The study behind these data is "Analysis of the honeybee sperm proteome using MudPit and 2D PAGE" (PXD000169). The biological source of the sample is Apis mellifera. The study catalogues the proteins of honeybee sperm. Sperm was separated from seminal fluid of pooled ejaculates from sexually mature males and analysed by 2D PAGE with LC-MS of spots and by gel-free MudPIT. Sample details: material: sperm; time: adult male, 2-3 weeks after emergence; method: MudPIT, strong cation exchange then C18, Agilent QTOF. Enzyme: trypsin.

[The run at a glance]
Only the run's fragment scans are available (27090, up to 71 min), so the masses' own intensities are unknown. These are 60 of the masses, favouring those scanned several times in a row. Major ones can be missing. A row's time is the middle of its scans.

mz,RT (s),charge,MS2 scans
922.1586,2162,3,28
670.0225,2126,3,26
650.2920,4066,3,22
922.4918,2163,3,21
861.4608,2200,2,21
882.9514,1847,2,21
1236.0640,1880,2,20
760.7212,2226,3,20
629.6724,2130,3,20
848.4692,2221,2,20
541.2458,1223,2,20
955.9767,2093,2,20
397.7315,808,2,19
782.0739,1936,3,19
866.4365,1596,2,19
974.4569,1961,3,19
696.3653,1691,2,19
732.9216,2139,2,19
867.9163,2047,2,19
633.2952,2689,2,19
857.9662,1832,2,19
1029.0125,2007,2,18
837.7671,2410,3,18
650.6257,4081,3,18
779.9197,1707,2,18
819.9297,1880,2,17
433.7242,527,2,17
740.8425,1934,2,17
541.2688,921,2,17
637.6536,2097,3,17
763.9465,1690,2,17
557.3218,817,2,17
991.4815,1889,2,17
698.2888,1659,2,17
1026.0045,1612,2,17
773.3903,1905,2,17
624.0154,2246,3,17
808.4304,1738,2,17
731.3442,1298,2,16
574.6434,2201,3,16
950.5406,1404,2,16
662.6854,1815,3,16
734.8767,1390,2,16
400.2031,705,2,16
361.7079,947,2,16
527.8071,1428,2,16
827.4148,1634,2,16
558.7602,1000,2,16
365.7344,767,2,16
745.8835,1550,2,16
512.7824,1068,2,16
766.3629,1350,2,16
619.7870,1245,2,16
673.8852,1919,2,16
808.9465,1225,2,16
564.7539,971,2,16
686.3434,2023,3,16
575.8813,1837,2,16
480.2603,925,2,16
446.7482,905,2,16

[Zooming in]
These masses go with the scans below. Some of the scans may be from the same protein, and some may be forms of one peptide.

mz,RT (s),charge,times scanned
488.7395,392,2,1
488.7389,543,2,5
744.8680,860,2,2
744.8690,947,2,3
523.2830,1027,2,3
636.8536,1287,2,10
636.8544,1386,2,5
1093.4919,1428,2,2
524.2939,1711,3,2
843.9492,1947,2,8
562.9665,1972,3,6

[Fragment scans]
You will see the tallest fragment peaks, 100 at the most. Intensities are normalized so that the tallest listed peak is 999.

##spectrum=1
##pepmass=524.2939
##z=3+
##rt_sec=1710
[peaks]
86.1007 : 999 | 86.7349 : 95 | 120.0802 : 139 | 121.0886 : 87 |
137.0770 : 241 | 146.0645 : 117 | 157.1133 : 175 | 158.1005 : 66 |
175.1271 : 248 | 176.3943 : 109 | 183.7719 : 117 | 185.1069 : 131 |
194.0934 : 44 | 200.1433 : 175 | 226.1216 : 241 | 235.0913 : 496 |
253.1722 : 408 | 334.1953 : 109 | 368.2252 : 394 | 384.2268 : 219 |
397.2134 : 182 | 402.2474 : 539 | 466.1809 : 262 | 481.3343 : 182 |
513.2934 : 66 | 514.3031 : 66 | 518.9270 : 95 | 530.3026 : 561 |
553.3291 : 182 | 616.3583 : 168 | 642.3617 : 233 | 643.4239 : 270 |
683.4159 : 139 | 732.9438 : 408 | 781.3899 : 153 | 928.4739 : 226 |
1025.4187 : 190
Peaks accounted for:
402.2474  y3+ +NLR
530.3026  y4+ +Q
553.3291  b5+
781.3899  b7+ +LD
928.4739  b8+ +F
642.3617  b11++ +LQN
513.2934  y4-NH3+
397.2134  int. PALD
120.0802  F immonium
Proposed peptide: DIRPALDFLQNLR
Estimated confidence: 99%
From: LanC-like protein 1 isoform X1 (551636, A0A7M7H2Y8)

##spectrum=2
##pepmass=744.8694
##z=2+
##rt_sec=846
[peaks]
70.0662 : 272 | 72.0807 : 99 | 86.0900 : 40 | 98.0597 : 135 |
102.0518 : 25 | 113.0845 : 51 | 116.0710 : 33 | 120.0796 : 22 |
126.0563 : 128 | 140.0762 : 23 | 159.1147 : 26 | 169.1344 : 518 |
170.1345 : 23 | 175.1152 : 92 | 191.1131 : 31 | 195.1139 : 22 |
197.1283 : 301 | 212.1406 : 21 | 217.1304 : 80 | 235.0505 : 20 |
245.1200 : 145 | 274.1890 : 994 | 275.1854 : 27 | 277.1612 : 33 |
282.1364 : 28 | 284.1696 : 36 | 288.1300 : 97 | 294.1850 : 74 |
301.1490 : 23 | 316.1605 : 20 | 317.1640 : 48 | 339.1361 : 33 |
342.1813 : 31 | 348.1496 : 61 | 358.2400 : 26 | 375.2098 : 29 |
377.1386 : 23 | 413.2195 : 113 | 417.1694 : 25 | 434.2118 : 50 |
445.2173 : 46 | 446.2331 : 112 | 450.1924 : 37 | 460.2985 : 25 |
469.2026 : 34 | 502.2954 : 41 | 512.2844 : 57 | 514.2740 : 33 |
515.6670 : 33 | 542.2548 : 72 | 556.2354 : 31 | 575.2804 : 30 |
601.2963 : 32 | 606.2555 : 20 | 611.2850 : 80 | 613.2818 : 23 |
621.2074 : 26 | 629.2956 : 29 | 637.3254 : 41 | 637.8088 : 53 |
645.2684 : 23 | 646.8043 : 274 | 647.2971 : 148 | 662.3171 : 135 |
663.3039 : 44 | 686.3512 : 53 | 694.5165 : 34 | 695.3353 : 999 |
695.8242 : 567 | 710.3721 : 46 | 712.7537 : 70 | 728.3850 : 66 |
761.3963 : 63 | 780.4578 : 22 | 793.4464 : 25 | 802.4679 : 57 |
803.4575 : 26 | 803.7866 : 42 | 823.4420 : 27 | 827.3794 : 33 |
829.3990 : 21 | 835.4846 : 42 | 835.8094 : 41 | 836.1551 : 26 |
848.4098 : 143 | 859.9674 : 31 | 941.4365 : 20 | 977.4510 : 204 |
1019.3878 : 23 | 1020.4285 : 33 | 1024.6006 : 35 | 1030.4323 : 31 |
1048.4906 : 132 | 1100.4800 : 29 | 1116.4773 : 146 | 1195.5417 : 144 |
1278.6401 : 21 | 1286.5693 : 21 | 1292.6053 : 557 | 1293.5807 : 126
Peaks accounted for:
175.1152  y1+ +R
274.1890  y2+ +V
446.2331  y4+ +GD
575.2804  y5+ +E
662.3171  y6+ +S
761.3963  y7+ +V
848.4098  y8+ +S
977.4510  y9+ +E
1048.4906  y10+ +A
1195.5417  y11+ +F
1292.6053  y12+ +P
646.8043  y12++
695.3353  y13++ +P
197.1283  b2+ +VP
294.1850  b3+ +P
512.2844  b5+ +FA
728.3850  b7+ +ES
645.2684  y6-NH3+
637.8088  y12-H2O++
686.3512  y13-H2O++
710.3721  b7-H2O+
169.1344  a2+
195.1139  int. PP
316.1605  int. PFA
342.1813  int. PPF
348.1496  int. FAE
413.2195  int. PPFA
542.2548  int. PPFAE
629.2956  int. PPFAES
70.0662  P immonium
72.0807  V immonium
102.0518  E immonium
120.0796  F immonium
170.1345  a2+ isotope
647.2971  y12++ isotope
Proposed peptide: VPPFAESVSEGDVR
Estimated confidence: 99%
From: Dihydrolipoyllysine-residue succinyltransferase component of 2-oxoglutarate dehydrogenase complex, mitochondrial (LOC409155, A0A7M7R3D9)

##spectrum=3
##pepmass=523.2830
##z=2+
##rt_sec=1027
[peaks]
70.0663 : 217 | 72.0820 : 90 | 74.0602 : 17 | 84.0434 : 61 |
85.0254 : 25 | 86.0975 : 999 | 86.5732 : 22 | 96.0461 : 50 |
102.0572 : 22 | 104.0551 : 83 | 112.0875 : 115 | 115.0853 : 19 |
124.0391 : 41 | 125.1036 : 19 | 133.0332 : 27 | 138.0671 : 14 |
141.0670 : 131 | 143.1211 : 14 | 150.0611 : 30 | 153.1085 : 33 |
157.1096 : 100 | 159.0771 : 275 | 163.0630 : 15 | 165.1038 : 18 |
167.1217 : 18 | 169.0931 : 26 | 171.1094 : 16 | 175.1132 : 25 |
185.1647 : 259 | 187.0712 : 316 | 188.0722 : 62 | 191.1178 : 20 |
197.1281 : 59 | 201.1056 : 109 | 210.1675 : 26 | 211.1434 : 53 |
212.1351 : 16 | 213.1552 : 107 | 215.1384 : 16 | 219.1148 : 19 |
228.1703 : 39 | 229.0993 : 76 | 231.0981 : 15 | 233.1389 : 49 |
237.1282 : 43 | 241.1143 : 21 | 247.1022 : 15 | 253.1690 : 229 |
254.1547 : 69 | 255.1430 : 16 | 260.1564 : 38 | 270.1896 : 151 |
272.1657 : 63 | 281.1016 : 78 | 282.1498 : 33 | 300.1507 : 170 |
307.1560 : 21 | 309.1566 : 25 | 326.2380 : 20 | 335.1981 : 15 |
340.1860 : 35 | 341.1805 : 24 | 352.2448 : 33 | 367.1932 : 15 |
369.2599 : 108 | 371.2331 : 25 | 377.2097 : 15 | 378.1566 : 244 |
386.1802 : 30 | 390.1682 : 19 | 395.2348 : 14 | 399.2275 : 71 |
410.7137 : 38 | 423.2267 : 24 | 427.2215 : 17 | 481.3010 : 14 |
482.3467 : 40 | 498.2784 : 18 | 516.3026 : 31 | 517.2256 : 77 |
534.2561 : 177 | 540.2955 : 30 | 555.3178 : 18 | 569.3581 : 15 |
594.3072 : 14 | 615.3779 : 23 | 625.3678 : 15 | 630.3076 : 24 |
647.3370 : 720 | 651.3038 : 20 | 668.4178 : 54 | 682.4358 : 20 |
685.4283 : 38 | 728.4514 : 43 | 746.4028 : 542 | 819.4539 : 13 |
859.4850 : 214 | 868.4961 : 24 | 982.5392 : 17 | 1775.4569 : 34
Peaks accounted for:
150.0611  y1+ +M
281.1016  y2+ +M
378.1566  y3+ +P
534.2561  y4+ +R
647.3370  y5+ +I
746.4028  y6+ +V
859.4850  y7+ +I
187.0712  b2+ +GE
300.1507  b3+ +I
399.2275  b4+ +V
668.4178  b6+ +IR
517.2256  y4-NH3+
630.3076  y5-NH3+
282.1498  b3-H2O+
159.0771  a2+
272.1657  a3+
371.2331  a4+
201.1056  int. PM-CO
229.0993  int. PM
270.1896  int. IR
369.2599  int. VIR
482.3467  int. IVIR
70.0663  P immonium
72.0820  V immonium
84.0434  E-H2O immonium
86.0975  L/I immonium
102.0572  E immonium
104.0551  M immonium
112.0875  R-NH3 immonium
188.0722  b2+ isotope
Proposed peptide: GEIVIRPMM
Estimated confidence: 99%
From: Dihydrolipoyllysine-residue succinyltransferase component of 2-oxoglutarate dehydrogenase complex, mitochondrial (LOC409155, A0A7M7R3D9)

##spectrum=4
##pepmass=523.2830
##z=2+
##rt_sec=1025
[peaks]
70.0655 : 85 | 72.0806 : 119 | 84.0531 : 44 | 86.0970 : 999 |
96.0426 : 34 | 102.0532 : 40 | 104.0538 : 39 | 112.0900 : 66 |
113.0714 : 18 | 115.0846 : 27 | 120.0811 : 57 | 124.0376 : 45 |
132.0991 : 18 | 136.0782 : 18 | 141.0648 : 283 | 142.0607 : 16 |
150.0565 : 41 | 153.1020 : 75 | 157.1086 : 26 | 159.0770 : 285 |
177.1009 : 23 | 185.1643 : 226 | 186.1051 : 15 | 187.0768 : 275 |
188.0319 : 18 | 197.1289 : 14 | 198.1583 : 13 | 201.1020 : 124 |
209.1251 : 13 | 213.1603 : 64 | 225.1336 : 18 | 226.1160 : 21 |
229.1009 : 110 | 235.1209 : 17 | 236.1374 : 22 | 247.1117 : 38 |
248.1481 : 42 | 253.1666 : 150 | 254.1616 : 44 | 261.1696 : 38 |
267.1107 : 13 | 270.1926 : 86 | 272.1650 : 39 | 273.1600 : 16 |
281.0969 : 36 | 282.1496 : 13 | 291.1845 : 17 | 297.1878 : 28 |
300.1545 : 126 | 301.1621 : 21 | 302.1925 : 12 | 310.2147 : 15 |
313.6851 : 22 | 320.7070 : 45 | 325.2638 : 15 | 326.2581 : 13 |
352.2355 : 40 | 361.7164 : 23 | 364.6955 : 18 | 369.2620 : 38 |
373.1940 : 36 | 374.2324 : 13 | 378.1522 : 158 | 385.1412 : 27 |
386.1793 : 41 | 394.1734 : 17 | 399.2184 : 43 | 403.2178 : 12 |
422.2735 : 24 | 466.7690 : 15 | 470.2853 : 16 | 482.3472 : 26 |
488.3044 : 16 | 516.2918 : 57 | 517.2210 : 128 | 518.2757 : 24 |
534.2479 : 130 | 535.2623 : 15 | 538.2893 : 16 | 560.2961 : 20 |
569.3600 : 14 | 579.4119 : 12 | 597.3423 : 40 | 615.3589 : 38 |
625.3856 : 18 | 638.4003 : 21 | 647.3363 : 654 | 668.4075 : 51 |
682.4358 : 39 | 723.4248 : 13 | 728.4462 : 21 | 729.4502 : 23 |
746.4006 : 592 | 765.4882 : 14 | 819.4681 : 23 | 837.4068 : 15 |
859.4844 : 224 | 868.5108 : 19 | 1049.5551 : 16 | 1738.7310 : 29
Same precursor as scan 3 and at about the same time. The peaks in common include that scan's b6+, y1+, y2+, y3+, y4+, y5+, y6+ and y7+.
Peaks accounted for:
150.0565  y1+ +M
281.0969  y2+ +M
378.1522  y3+ +P
534.2479  y4+ +R
647.3363  y5+ +I
746.4006  y6+ +V
859.4844  y7+ +I
300.1545  b3+ +GEI
399.2184  b4+ +V
668.4075  b6+ +IR
517.2210  y4-NH3+
282.1496  b3-H2O+
374.2324  b7-H2O++
159.0770  a2+
272.1650  a3+
185.1643  int. IV-CO
201.1020  int. PM-CO
213.1603  int. IV
229.1009  int. PM
254.1616  int. RP
270.1926  int. IR
369.2620  int. VIR
482.3472  int. IVIR
70.0655  P immonium
72.0806  V immonium
86.0970  L/I immonium
102.0532  E immonium
104.0538  M immonium
301.1621  b3+ isotope
Proposed peptide: GEIVIRPMM
Estimated confidence: 99%
From: Dihydrolipoyllysine-residue succinyltransferase component of 2-oxoglutarate dehydrogenase complex, mitochondrial (LOC409155, A0A7M7R3D9)

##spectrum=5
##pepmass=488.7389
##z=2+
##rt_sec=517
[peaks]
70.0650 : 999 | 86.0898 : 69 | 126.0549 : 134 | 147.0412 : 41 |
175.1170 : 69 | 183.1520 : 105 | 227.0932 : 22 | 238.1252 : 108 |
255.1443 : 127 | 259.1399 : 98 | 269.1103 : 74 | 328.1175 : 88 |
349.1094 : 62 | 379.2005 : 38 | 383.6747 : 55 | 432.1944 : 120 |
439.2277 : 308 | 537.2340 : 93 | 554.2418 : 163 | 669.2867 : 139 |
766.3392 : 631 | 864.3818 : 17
Peaks accounted for:
175.1170  y1+ +R
439.2277  y3+ +YT
554.2418  y4+ +D
669.2867  y5+ +D
766.3392  y6+ +P
383.6747  y6++
432.1944  y7++ +P
259.1399  y2-NH3+
537.2340  y4-NH3+
269.1103  y4-NH3++
183.1520  a2+
328.1175  int. PDD
70.0650  P immonium
Proposed peptide: LPPDDYTR
Estimated confidence: 99%
From: Dihydrolipoyllysine-residue succinyltransferase component of 2-oxoglutarate dehydrogenase complex, mitochondrial (LOC409155, A0A7M7R3D9)

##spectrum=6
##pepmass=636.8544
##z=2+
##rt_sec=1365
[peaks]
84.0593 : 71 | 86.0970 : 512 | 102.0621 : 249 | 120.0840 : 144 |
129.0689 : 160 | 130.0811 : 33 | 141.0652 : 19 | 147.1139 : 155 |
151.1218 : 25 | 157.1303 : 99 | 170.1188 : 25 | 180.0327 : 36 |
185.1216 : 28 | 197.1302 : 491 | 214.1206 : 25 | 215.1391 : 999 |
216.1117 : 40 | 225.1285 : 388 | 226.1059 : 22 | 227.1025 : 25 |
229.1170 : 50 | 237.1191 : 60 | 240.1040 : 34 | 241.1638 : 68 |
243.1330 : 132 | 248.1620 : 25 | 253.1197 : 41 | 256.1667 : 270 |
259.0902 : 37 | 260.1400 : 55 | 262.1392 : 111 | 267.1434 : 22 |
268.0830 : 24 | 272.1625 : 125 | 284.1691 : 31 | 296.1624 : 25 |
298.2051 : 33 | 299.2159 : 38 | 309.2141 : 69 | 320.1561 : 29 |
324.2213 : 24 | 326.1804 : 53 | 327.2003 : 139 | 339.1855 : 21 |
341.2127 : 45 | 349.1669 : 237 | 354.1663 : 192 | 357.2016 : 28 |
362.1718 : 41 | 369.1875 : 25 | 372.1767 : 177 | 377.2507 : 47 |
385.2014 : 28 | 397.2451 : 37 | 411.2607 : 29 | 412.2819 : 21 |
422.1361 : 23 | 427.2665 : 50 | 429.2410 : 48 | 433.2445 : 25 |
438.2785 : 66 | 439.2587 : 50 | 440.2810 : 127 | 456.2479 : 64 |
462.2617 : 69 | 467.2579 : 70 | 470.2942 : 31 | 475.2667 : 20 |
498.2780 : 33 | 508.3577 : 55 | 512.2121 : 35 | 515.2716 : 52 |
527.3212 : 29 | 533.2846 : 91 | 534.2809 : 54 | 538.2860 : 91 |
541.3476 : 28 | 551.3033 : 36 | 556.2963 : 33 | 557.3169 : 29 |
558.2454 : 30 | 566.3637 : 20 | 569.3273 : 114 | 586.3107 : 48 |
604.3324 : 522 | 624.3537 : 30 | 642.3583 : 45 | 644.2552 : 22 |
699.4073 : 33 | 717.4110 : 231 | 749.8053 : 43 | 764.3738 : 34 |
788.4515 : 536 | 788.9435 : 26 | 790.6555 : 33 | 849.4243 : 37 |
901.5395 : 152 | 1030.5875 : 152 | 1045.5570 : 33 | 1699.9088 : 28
Peaks accounted for:
147.1139  y1+ +K
262.1392  y2+ +D
349.1669  y3+ +S
462.2617  y4+ +L
533.2846  y5+ +A
604.3324  y6+ +A
717.4110  y7+ +L
788.4515  y8+ +A
901.5395  y9+ +I
1030.5875  y10+ +E
243.1330  b2+ +EI
372.1767  b3+ +E
556.2963  b5+ +IA
515.2716  y5-H2O+
586.3107  y6-H2O+
699.4073  y7-H2O+
225.1285  b2-H2O+
354.1663  b3-H2O+
467.2579  b4-H2O+
538.2860  b5-H2O+
215.1391  a2+
256.1667  int. ALA
272.1625  int. ALS
327.2003  int. ALAA
86.0970  L/I immonium
534.2809  y5+ isotope
Proposed peptide: EIEIALAALSDK
Estimated confidence: 99%
From: Dihydrolipoyllysine-residue succinyltransferase component of 2-oxoglutarate dehydrogenase complex, mitochondrial (LOC409155, A0A7M7R3D9)

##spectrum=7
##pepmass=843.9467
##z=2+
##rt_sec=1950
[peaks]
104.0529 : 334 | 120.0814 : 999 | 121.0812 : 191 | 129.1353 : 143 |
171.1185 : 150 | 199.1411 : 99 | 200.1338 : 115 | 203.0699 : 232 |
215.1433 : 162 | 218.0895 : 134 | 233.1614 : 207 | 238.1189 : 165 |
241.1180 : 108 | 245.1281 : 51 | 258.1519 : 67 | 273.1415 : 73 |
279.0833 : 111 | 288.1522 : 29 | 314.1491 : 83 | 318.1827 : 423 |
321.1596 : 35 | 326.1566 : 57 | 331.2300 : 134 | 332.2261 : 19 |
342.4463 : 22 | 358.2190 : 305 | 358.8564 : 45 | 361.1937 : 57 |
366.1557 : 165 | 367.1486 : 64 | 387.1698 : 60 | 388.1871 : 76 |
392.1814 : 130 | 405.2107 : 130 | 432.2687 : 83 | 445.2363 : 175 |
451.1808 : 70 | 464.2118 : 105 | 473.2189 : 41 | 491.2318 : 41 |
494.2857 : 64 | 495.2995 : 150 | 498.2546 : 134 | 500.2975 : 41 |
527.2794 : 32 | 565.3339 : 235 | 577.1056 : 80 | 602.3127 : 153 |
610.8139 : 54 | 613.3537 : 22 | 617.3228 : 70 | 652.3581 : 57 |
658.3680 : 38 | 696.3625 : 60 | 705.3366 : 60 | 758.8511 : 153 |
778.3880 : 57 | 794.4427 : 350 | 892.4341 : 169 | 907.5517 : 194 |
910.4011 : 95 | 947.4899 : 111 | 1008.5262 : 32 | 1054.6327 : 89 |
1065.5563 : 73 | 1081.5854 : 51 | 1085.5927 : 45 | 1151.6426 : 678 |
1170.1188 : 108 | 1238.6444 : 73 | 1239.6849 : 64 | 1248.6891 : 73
Peaks accounted for:
331.2300  y3+ +ALK
494.2857  y4+ +Y
565.3339  y5+ +A
652.3581  y6+ +S
794.4427  y8+ +AA
907.5517  y9+ +I
1054.6327  y10+ +F
1151.6426  y11+ +P
1238.6444  y12+ +S
171.1185  b2+ +LG
318.1827  b3+ +F
610.8139  y12-H2O++
778.3880  y15-H2O++
245.1281  int. PF
104.0529  M immonium
120.0814  F immonium
Proposed peptide: LGFMSPFIAASAYALK
Estimated confidence: 99%
From: Dihydrolipoyllysine-residue succinyltransferase component of 2-oxoglutarate dehydrogenase complex, mitochondrial (LOC409155, A0A7M7R3D9)

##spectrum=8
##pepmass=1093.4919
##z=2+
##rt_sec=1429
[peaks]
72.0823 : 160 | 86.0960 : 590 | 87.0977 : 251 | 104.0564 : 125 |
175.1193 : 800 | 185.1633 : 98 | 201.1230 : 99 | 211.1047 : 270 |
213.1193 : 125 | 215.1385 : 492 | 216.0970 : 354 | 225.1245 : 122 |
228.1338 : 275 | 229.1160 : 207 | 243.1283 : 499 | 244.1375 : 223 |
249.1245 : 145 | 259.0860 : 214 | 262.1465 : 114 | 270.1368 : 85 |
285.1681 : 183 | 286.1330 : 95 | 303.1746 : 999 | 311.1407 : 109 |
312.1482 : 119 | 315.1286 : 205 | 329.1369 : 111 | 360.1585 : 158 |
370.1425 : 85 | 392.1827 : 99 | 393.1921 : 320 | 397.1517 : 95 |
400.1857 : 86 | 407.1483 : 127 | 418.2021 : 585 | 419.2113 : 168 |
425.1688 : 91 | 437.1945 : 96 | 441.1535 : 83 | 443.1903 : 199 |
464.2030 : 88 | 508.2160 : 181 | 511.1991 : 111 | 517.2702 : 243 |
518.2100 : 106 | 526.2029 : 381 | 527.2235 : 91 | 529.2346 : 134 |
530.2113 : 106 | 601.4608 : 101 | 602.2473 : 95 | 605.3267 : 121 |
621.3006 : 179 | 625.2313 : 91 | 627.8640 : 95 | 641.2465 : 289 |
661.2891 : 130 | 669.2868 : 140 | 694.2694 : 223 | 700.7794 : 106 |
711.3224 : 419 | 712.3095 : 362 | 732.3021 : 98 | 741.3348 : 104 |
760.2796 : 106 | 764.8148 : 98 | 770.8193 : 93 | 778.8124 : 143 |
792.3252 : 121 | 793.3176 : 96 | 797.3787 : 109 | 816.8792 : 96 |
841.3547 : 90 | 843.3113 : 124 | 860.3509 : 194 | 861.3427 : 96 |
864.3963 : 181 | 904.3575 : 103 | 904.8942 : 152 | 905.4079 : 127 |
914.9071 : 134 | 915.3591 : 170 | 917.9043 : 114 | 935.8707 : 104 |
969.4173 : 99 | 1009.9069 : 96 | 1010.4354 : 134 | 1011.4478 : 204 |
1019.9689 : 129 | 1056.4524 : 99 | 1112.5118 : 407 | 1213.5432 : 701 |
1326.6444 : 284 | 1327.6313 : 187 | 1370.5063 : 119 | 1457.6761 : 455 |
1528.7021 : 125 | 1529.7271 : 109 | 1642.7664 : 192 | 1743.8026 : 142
Peaks accounted for:
175.1193  y1+ +R
262.1465  y2+ +S
393.1921  y3+ +M
508.2160  y4+ +D
621.3006  y5+ +I
864.3963  y7+ +NE
1011.4478  y8+ +F
1112.5118  y9+ +T
1213.5432  y10+ +T
1326.6444  y11+ +L
1457.6761  y12+ +M
1528.7021  y13+ +A
1642.7664  y14+ +N
1743.8026  y15+ +T
329.1369  b3+ +EAQ
443.1903  b4+ +N
860.3509  b8+
244.1375  y2-H2O+
1019.9689  y18-H2O++
311.1407  b3-H2O+
425.1688  b4-H2O+
527.2235  b5-NH3+
641.2465  b6-NH3+
711.3224  b7-H2O+
712.3095  b7-NH3+
843.3113  b8-NH3+
1056.4524  b10-H2O+
360.1585  int. IDM
86.0960  L/I immonium
861.3427  b8+ isotope
1327.6313  y11+ isotope
1529.7271  y13+ isotope
Proposed peptide: EAQNTNAMLTTFNEIDMSR
Estimated confidence: 99%
From: Dihydrolipoyllysine-residue succinyltransferase component of 2-oxoglutarate dehydrogenase complex, mitochondrial (LOC409155, A0A7M7R3D9)

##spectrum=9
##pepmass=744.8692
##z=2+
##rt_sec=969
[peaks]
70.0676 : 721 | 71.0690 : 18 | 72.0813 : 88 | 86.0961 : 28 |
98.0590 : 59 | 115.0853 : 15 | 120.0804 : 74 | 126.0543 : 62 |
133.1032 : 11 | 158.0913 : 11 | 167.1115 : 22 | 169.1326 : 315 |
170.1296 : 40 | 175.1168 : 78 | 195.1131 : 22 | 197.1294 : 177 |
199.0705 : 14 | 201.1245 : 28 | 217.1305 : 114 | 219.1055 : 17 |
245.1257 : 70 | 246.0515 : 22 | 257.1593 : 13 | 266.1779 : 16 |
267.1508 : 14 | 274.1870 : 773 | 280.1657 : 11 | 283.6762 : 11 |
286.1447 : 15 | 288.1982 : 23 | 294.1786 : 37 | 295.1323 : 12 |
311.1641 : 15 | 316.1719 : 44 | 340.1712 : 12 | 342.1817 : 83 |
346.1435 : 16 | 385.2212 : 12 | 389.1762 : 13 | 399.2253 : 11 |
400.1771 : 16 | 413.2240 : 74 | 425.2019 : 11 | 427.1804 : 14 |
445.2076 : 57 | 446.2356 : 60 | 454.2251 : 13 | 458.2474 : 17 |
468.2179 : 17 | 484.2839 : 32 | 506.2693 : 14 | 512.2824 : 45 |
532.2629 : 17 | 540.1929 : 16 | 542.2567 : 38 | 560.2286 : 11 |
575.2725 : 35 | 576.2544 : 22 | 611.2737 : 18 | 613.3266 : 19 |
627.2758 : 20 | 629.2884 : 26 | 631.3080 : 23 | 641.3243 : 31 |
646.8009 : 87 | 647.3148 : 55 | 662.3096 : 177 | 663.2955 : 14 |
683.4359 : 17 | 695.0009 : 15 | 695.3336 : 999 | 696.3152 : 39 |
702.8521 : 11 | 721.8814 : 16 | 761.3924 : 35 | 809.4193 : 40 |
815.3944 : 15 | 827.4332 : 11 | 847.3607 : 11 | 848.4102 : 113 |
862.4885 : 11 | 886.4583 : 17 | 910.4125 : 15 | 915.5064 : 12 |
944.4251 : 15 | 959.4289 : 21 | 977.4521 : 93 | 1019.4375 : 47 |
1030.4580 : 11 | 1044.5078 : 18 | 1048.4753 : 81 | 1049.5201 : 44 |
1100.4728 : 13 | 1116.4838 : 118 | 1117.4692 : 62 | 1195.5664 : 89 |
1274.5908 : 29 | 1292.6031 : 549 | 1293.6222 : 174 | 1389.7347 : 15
The same precursor as scan 2, but 2 min later. Shared peaks include that scan's y7+, y8+, y9+, y10+, y11+, y12+, y12++ and y13++.
Peaks accounted for:
175.1168  y1+ +R
274.1870  y2+ +V
446.2356  y4+ +GD
575.2725  y5+ +E
662.3096  y6+ +S
761.3924  y7+ +V
848.4102  y8+ +S
977.4521  y9+ +E
1048.4753  y10+ +A
1195.5664  y11+ +F
1292.6031  y12+ +P
646.8009  y12++
695.3336  y13++ +P
197.1294  b2+ +VP
294.1786  b3+ +P
512.2824  b5+ +FA
641.3243  b6+ +E
827.4332  b8+ +SV
158.0913  y1-NH3+
257.1593  y2-NH3+
959.4289  y9-H2O+
1030.4580  y10-H2O+
1274.5908  y12-H2O+
809.4193  b8-H2O+
169.1326  a2+
266.1779  a3+
484.2839  a5+
613.3266  a6+
195.1131  int. PP
217.1305  int. PF-CO
245.1257  int. PF
342.1817  int. PPF
413.2240  int. PPFA
445.2076  int. PFAE
542.2567  int. PPFAE
629.2884  int. PPFAES
631.3080  int. PFAESV
70.0676  P immonium
72.0813  V immonium
120.0804  F immonium
71.0690  P immonium isotope
1293.6222  y12+ isotope
Proposed peptide: VPPFAESVSEGDVR
Estimated confidence: 99%
From: Dihydrolipoyllysine-residue succinyltransferase component of 2-oxoglutarate dehydrogenase complex, mitochondrial (LOC409155, A0A7M7R3D9)

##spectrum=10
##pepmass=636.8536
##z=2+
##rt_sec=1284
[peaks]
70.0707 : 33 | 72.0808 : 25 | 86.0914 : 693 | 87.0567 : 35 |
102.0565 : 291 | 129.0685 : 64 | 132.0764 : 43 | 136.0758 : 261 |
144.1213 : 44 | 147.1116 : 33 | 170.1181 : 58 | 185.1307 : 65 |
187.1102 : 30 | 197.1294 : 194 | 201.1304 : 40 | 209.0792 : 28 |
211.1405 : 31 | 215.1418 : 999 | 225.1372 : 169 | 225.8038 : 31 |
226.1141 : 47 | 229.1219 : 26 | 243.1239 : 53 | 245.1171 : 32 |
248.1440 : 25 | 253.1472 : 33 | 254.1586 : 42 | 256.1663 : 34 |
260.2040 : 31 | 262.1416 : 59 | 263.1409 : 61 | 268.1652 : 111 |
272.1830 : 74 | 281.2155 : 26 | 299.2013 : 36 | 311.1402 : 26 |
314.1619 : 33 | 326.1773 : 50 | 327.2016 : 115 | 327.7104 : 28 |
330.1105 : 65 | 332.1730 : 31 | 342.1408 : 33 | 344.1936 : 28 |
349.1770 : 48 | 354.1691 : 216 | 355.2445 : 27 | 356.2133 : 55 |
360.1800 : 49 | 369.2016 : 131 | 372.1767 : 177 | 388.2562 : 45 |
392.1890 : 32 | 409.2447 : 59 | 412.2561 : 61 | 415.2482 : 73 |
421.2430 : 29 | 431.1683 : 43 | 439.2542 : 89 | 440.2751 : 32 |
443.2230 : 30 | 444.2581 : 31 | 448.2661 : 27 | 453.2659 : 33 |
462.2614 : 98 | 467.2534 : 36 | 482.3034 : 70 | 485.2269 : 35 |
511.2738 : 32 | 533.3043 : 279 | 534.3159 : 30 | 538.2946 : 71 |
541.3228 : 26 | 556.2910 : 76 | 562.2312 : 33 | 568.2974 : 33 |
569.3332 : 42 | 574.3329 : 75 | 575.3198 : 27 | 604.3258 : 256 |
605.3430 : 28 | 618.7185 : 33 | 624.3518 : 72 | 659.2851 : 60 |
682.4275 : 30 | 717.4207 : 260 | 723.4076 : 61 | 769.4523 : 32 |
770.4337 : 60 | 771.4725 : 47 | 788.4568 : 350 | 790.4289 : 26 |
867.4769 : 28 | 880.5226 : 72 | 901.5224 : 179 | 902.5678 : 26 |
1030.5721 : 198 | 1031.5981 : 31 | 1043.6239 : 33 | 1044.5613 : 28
The same precursor as scan 6. Shared peaks include scan 6's y1+, y2+, y4+, y6+, y7+, y8+, y9+ and y10+.
Peaks accounted for:
147.1116  y1+ +K
262.1416  y2+ +D
349.1770  y3+ +S
462.2614  y4+ +L
533.3043  y5+ +A
604.3258  y6+ +A
717.4207  y7+ +L
788.4568  y8+ +A
901.5224  y9+ +I
1030.5721  y10+ +E
372.1767  b3+ +EIE
556.2910  b5+ +IA
245.1171  y2-NH3+
444.2581  y4-H2O+
770.4337  y8-H2O+
354.1691  b3-H2O+
467.2534  b4-H2O+
538.2946  b5-H2O+
102.0565  a1+
215.1418  a2+
344.1936  a3+
185.1307  int. IA
256.1663  int. ALA
327.2016  int. ALAA
356.2133  int. IEI
534.3159  y5+ isotope
Proposed peptide: EIEIALAALSDK
Estimated confidence: 99%
From: Dihydrolipoyllysine-residue succinyltransferase component of 2-oxoglutarate dehydrogenase complex, mitochondrial (LOC409155, A0A7M7R3D9)

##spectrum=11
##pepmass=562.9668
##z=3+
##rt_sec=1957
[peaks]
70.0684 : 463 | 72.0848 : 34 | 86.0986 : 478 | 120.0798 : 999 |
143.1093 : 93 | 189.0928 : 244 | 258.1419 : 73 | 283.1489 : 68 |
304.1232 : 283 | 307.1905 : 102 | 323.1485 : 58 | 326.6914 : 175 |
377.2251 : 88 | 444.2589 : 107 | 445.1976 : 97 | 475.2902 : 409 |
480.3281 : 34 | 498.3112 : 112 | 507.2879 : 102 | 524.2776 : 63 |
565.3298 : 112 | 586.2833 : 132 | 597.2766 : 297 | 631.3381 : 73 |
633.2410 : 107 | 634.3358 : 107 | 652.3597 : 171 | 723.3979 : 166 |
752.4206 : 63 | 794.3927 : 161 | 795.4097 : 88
Peaks accounted for:
565.3298  y5+
652.3597  y6+ +S
326.6914  y6++
723.3979  y7+ +A
634.3358  y6-H2O+
86.0986  L/I immonium
120.0798  F immonium
Proposed peptide: LGFMSPFIAASAYALK
Estimated confidence: 60%
Not ruled out: anything else (40%)
From: Dihydrolipoyllysine-residue succinyltransferase component of 2-oxoglutarate dehydrogenase complex, mitochondrial (LOC409155, A0A7M7R3D9), if the peptide is right

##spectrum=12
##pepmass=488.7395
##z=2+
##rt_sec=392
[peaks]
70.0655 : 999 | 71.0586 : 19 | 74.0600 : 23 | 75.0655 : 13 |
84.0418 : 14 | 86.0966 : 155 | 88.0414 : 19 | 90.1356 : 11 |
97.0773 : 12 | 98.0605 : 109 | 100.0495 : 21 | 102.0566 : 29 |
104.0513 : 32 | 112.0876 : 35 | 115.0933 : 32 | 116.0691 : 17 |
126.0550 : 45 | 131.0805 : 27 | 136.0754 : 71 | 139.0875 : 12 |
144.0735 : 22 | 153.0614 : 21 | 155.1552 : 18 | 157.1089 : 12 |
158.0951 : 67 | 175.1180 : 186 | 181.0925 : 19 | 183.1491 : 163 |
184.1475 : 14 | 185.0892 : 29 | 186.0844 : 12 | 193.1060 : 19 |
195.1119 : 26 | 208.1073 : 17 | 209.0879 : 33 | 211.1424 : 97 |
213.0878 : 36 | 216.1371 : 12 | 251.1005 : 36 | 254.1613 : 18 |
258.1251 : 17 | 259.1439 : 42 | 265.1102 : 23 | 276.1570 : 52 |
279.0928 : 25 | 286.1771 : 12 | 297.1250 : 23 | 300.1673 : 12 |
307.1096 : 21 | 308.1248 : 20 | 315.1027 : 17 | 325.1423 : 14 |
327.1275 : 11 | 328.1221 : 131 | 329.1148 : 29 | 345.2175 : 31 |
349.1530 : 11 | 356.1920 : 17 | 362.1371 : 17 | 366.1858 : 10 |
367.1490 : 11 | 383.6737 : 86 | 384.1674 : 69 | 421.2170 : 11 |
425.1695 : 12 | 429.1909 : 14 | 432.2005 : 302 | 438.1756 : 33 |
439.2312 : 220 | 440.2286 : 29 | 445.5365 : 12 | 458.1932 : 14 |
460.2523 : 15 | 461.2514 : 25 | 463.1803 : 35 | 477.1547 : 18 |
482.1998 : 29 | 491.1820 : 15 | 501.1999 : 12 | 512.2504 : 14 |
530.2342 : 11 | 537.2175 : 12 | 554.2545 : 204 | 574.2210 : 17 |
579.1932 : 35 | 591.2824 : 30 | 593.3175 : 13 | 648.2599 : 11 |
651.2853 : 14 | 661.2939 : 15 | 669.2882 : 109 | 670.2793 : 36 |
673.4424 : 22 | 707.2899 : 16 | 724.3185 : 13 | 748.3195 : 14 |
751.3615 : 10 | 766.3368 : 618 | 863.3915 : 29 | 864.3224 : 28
The same precursor as scan 5, but 2 min earlier. Recurring here: scan 5's y1+, y3+, y4+, y5+, y6+, y6++ and y7++.
Peaks accounted for:
175.1180  y1+ +R
439.2312  y3+ +YT
554.2545  y4+ +D
669.2882  y5+ +D
766.3368  y6+ +P
383.6737  y6++
863.3915  y7+ +P
432.2005  y7++
211.1424  b2+ +LP
157.1089  y1-H2O+
158.0951  y1-NH3+
259.1439  y2-NH3+
421.2170  y3-H2O+
537.2175  y4-NH3+
651.2853  y5-H2O+
748.3195  y6-H2O+
183.1491  a2+
185.0892  int. PD-CO
195.1119  int. PP
213.0878  int. PD
251.1005  int. DY-CO
279.0928  int. DY
425.1695  int. PPDD
491.1820  int. PDDY
70.0655  P immonium
74.0600  T immonium
86.0966  L/I immonium
88.0414  D immonium
112.0876  R-NH3 immonium
136.0754  Y immonium
440.2286  y3+ isotope
Proposed peptide: LPPDDYTR
Estimated confidence: 99%
From: Dihydrolipoyllysine-residue succinyltransferase component of 2-oxoglutarate dehydrogenase complex, mitochondrial (LOC409155, A0A7M7R3D9)

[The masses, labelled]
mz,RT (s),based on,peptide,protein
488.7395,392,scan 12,LPPDDYTR,"Dihydrolipoyllysine-residue succinyltransferase component of 2-oxoglutarate dehydrogenase complex, mitochondrial (A0A7M7R3D9)"
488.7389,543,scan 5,LPPDDYTR,"Dihydrolipoyllysine-residue succinyltransferase component of 2-oxoglutarate dehydrogenase complex, mitochondrial (A0A7M7R3D9)"
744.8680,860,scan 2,VPPFAESVSEGDVR,"Dihydrolipoyllysine-residue succinyltransferase component of 2-oxoglutarate dehydrogenase complex, mitochondrial (A0A7M7R3D9)"
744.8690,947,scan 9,VPPFAESVSEGDVR,"Dihydrolipoyllysine-residue succinyltransferase component of 2-oxoglutarate dehydrogenase complex, mitochondrial (A0A7M7R3D9)"
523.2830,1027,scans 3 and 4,GEIVIRPMM,"Dihydrolipoyllysine-residue succinyltransferase component of 2-oxoglutarate dehydrogenase complex, mitochondrial (A0A7M7R3D9)"
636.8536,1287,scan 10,EIEIALAALSDK,"Dihydrolipoyllysine-residue succinyltransferase component of 2-oxoglutarate dehydrogenase complex, mitochondrial (A0A7M7R3D9)"
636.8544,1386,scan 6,EIEIALAALSDK,"Dihydrolipoyllysine-residue succinyltransferase component of 2-oxoglutarate dehydrogenase complex, mitochondrial (A0A7M7R3D9)"
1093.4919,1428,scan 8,EAQNTNAMLTTFNEIDMSR,"Dihydrolipoyllysine-residue succinyltransferase component of 2-oxoglutarate dehydrogenase complex, mitochondrial (A0A7M7R3D9)"
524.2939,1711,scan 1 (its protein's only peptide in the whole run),DIRPALDFLQNLR,LanC-like protein 1 isoform X1 (A0A7M7H2Y8) (rests on one peptide)
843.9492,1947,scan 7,LGFMSPFIAASAYALK,"Dihydrolipoyllysine-residue succinyltransferase component of 2-oxoglutarate dehydrogenase complex, mitochondrial (A0A7M7R3D9)"
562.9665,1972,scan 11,LGFMSPFIAASAYALK (uncertain),"Dihydrolipoyllysine-residue succinyltransferase component of 2-oxoglutarate dehydrogenase complex, mitochondrial (A0A7M7R3D9), if the peptide is right"

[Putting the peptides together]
- Scans 2, 3, 4, 5, 6, 7, 8, 9, 10 and 12: 6 peptides of Dihydrolipoyllysine-residue succinyltransferase component of 2-oxoglutarate dehydrogenase complex, mitochondrial (LOC409155, A0A7M7R3D9). These scans cover residues 82-95, 268-275, 301-319, 339-354, 401-412 and 467-475 of its 512 residues. Scan 11 may belong here too.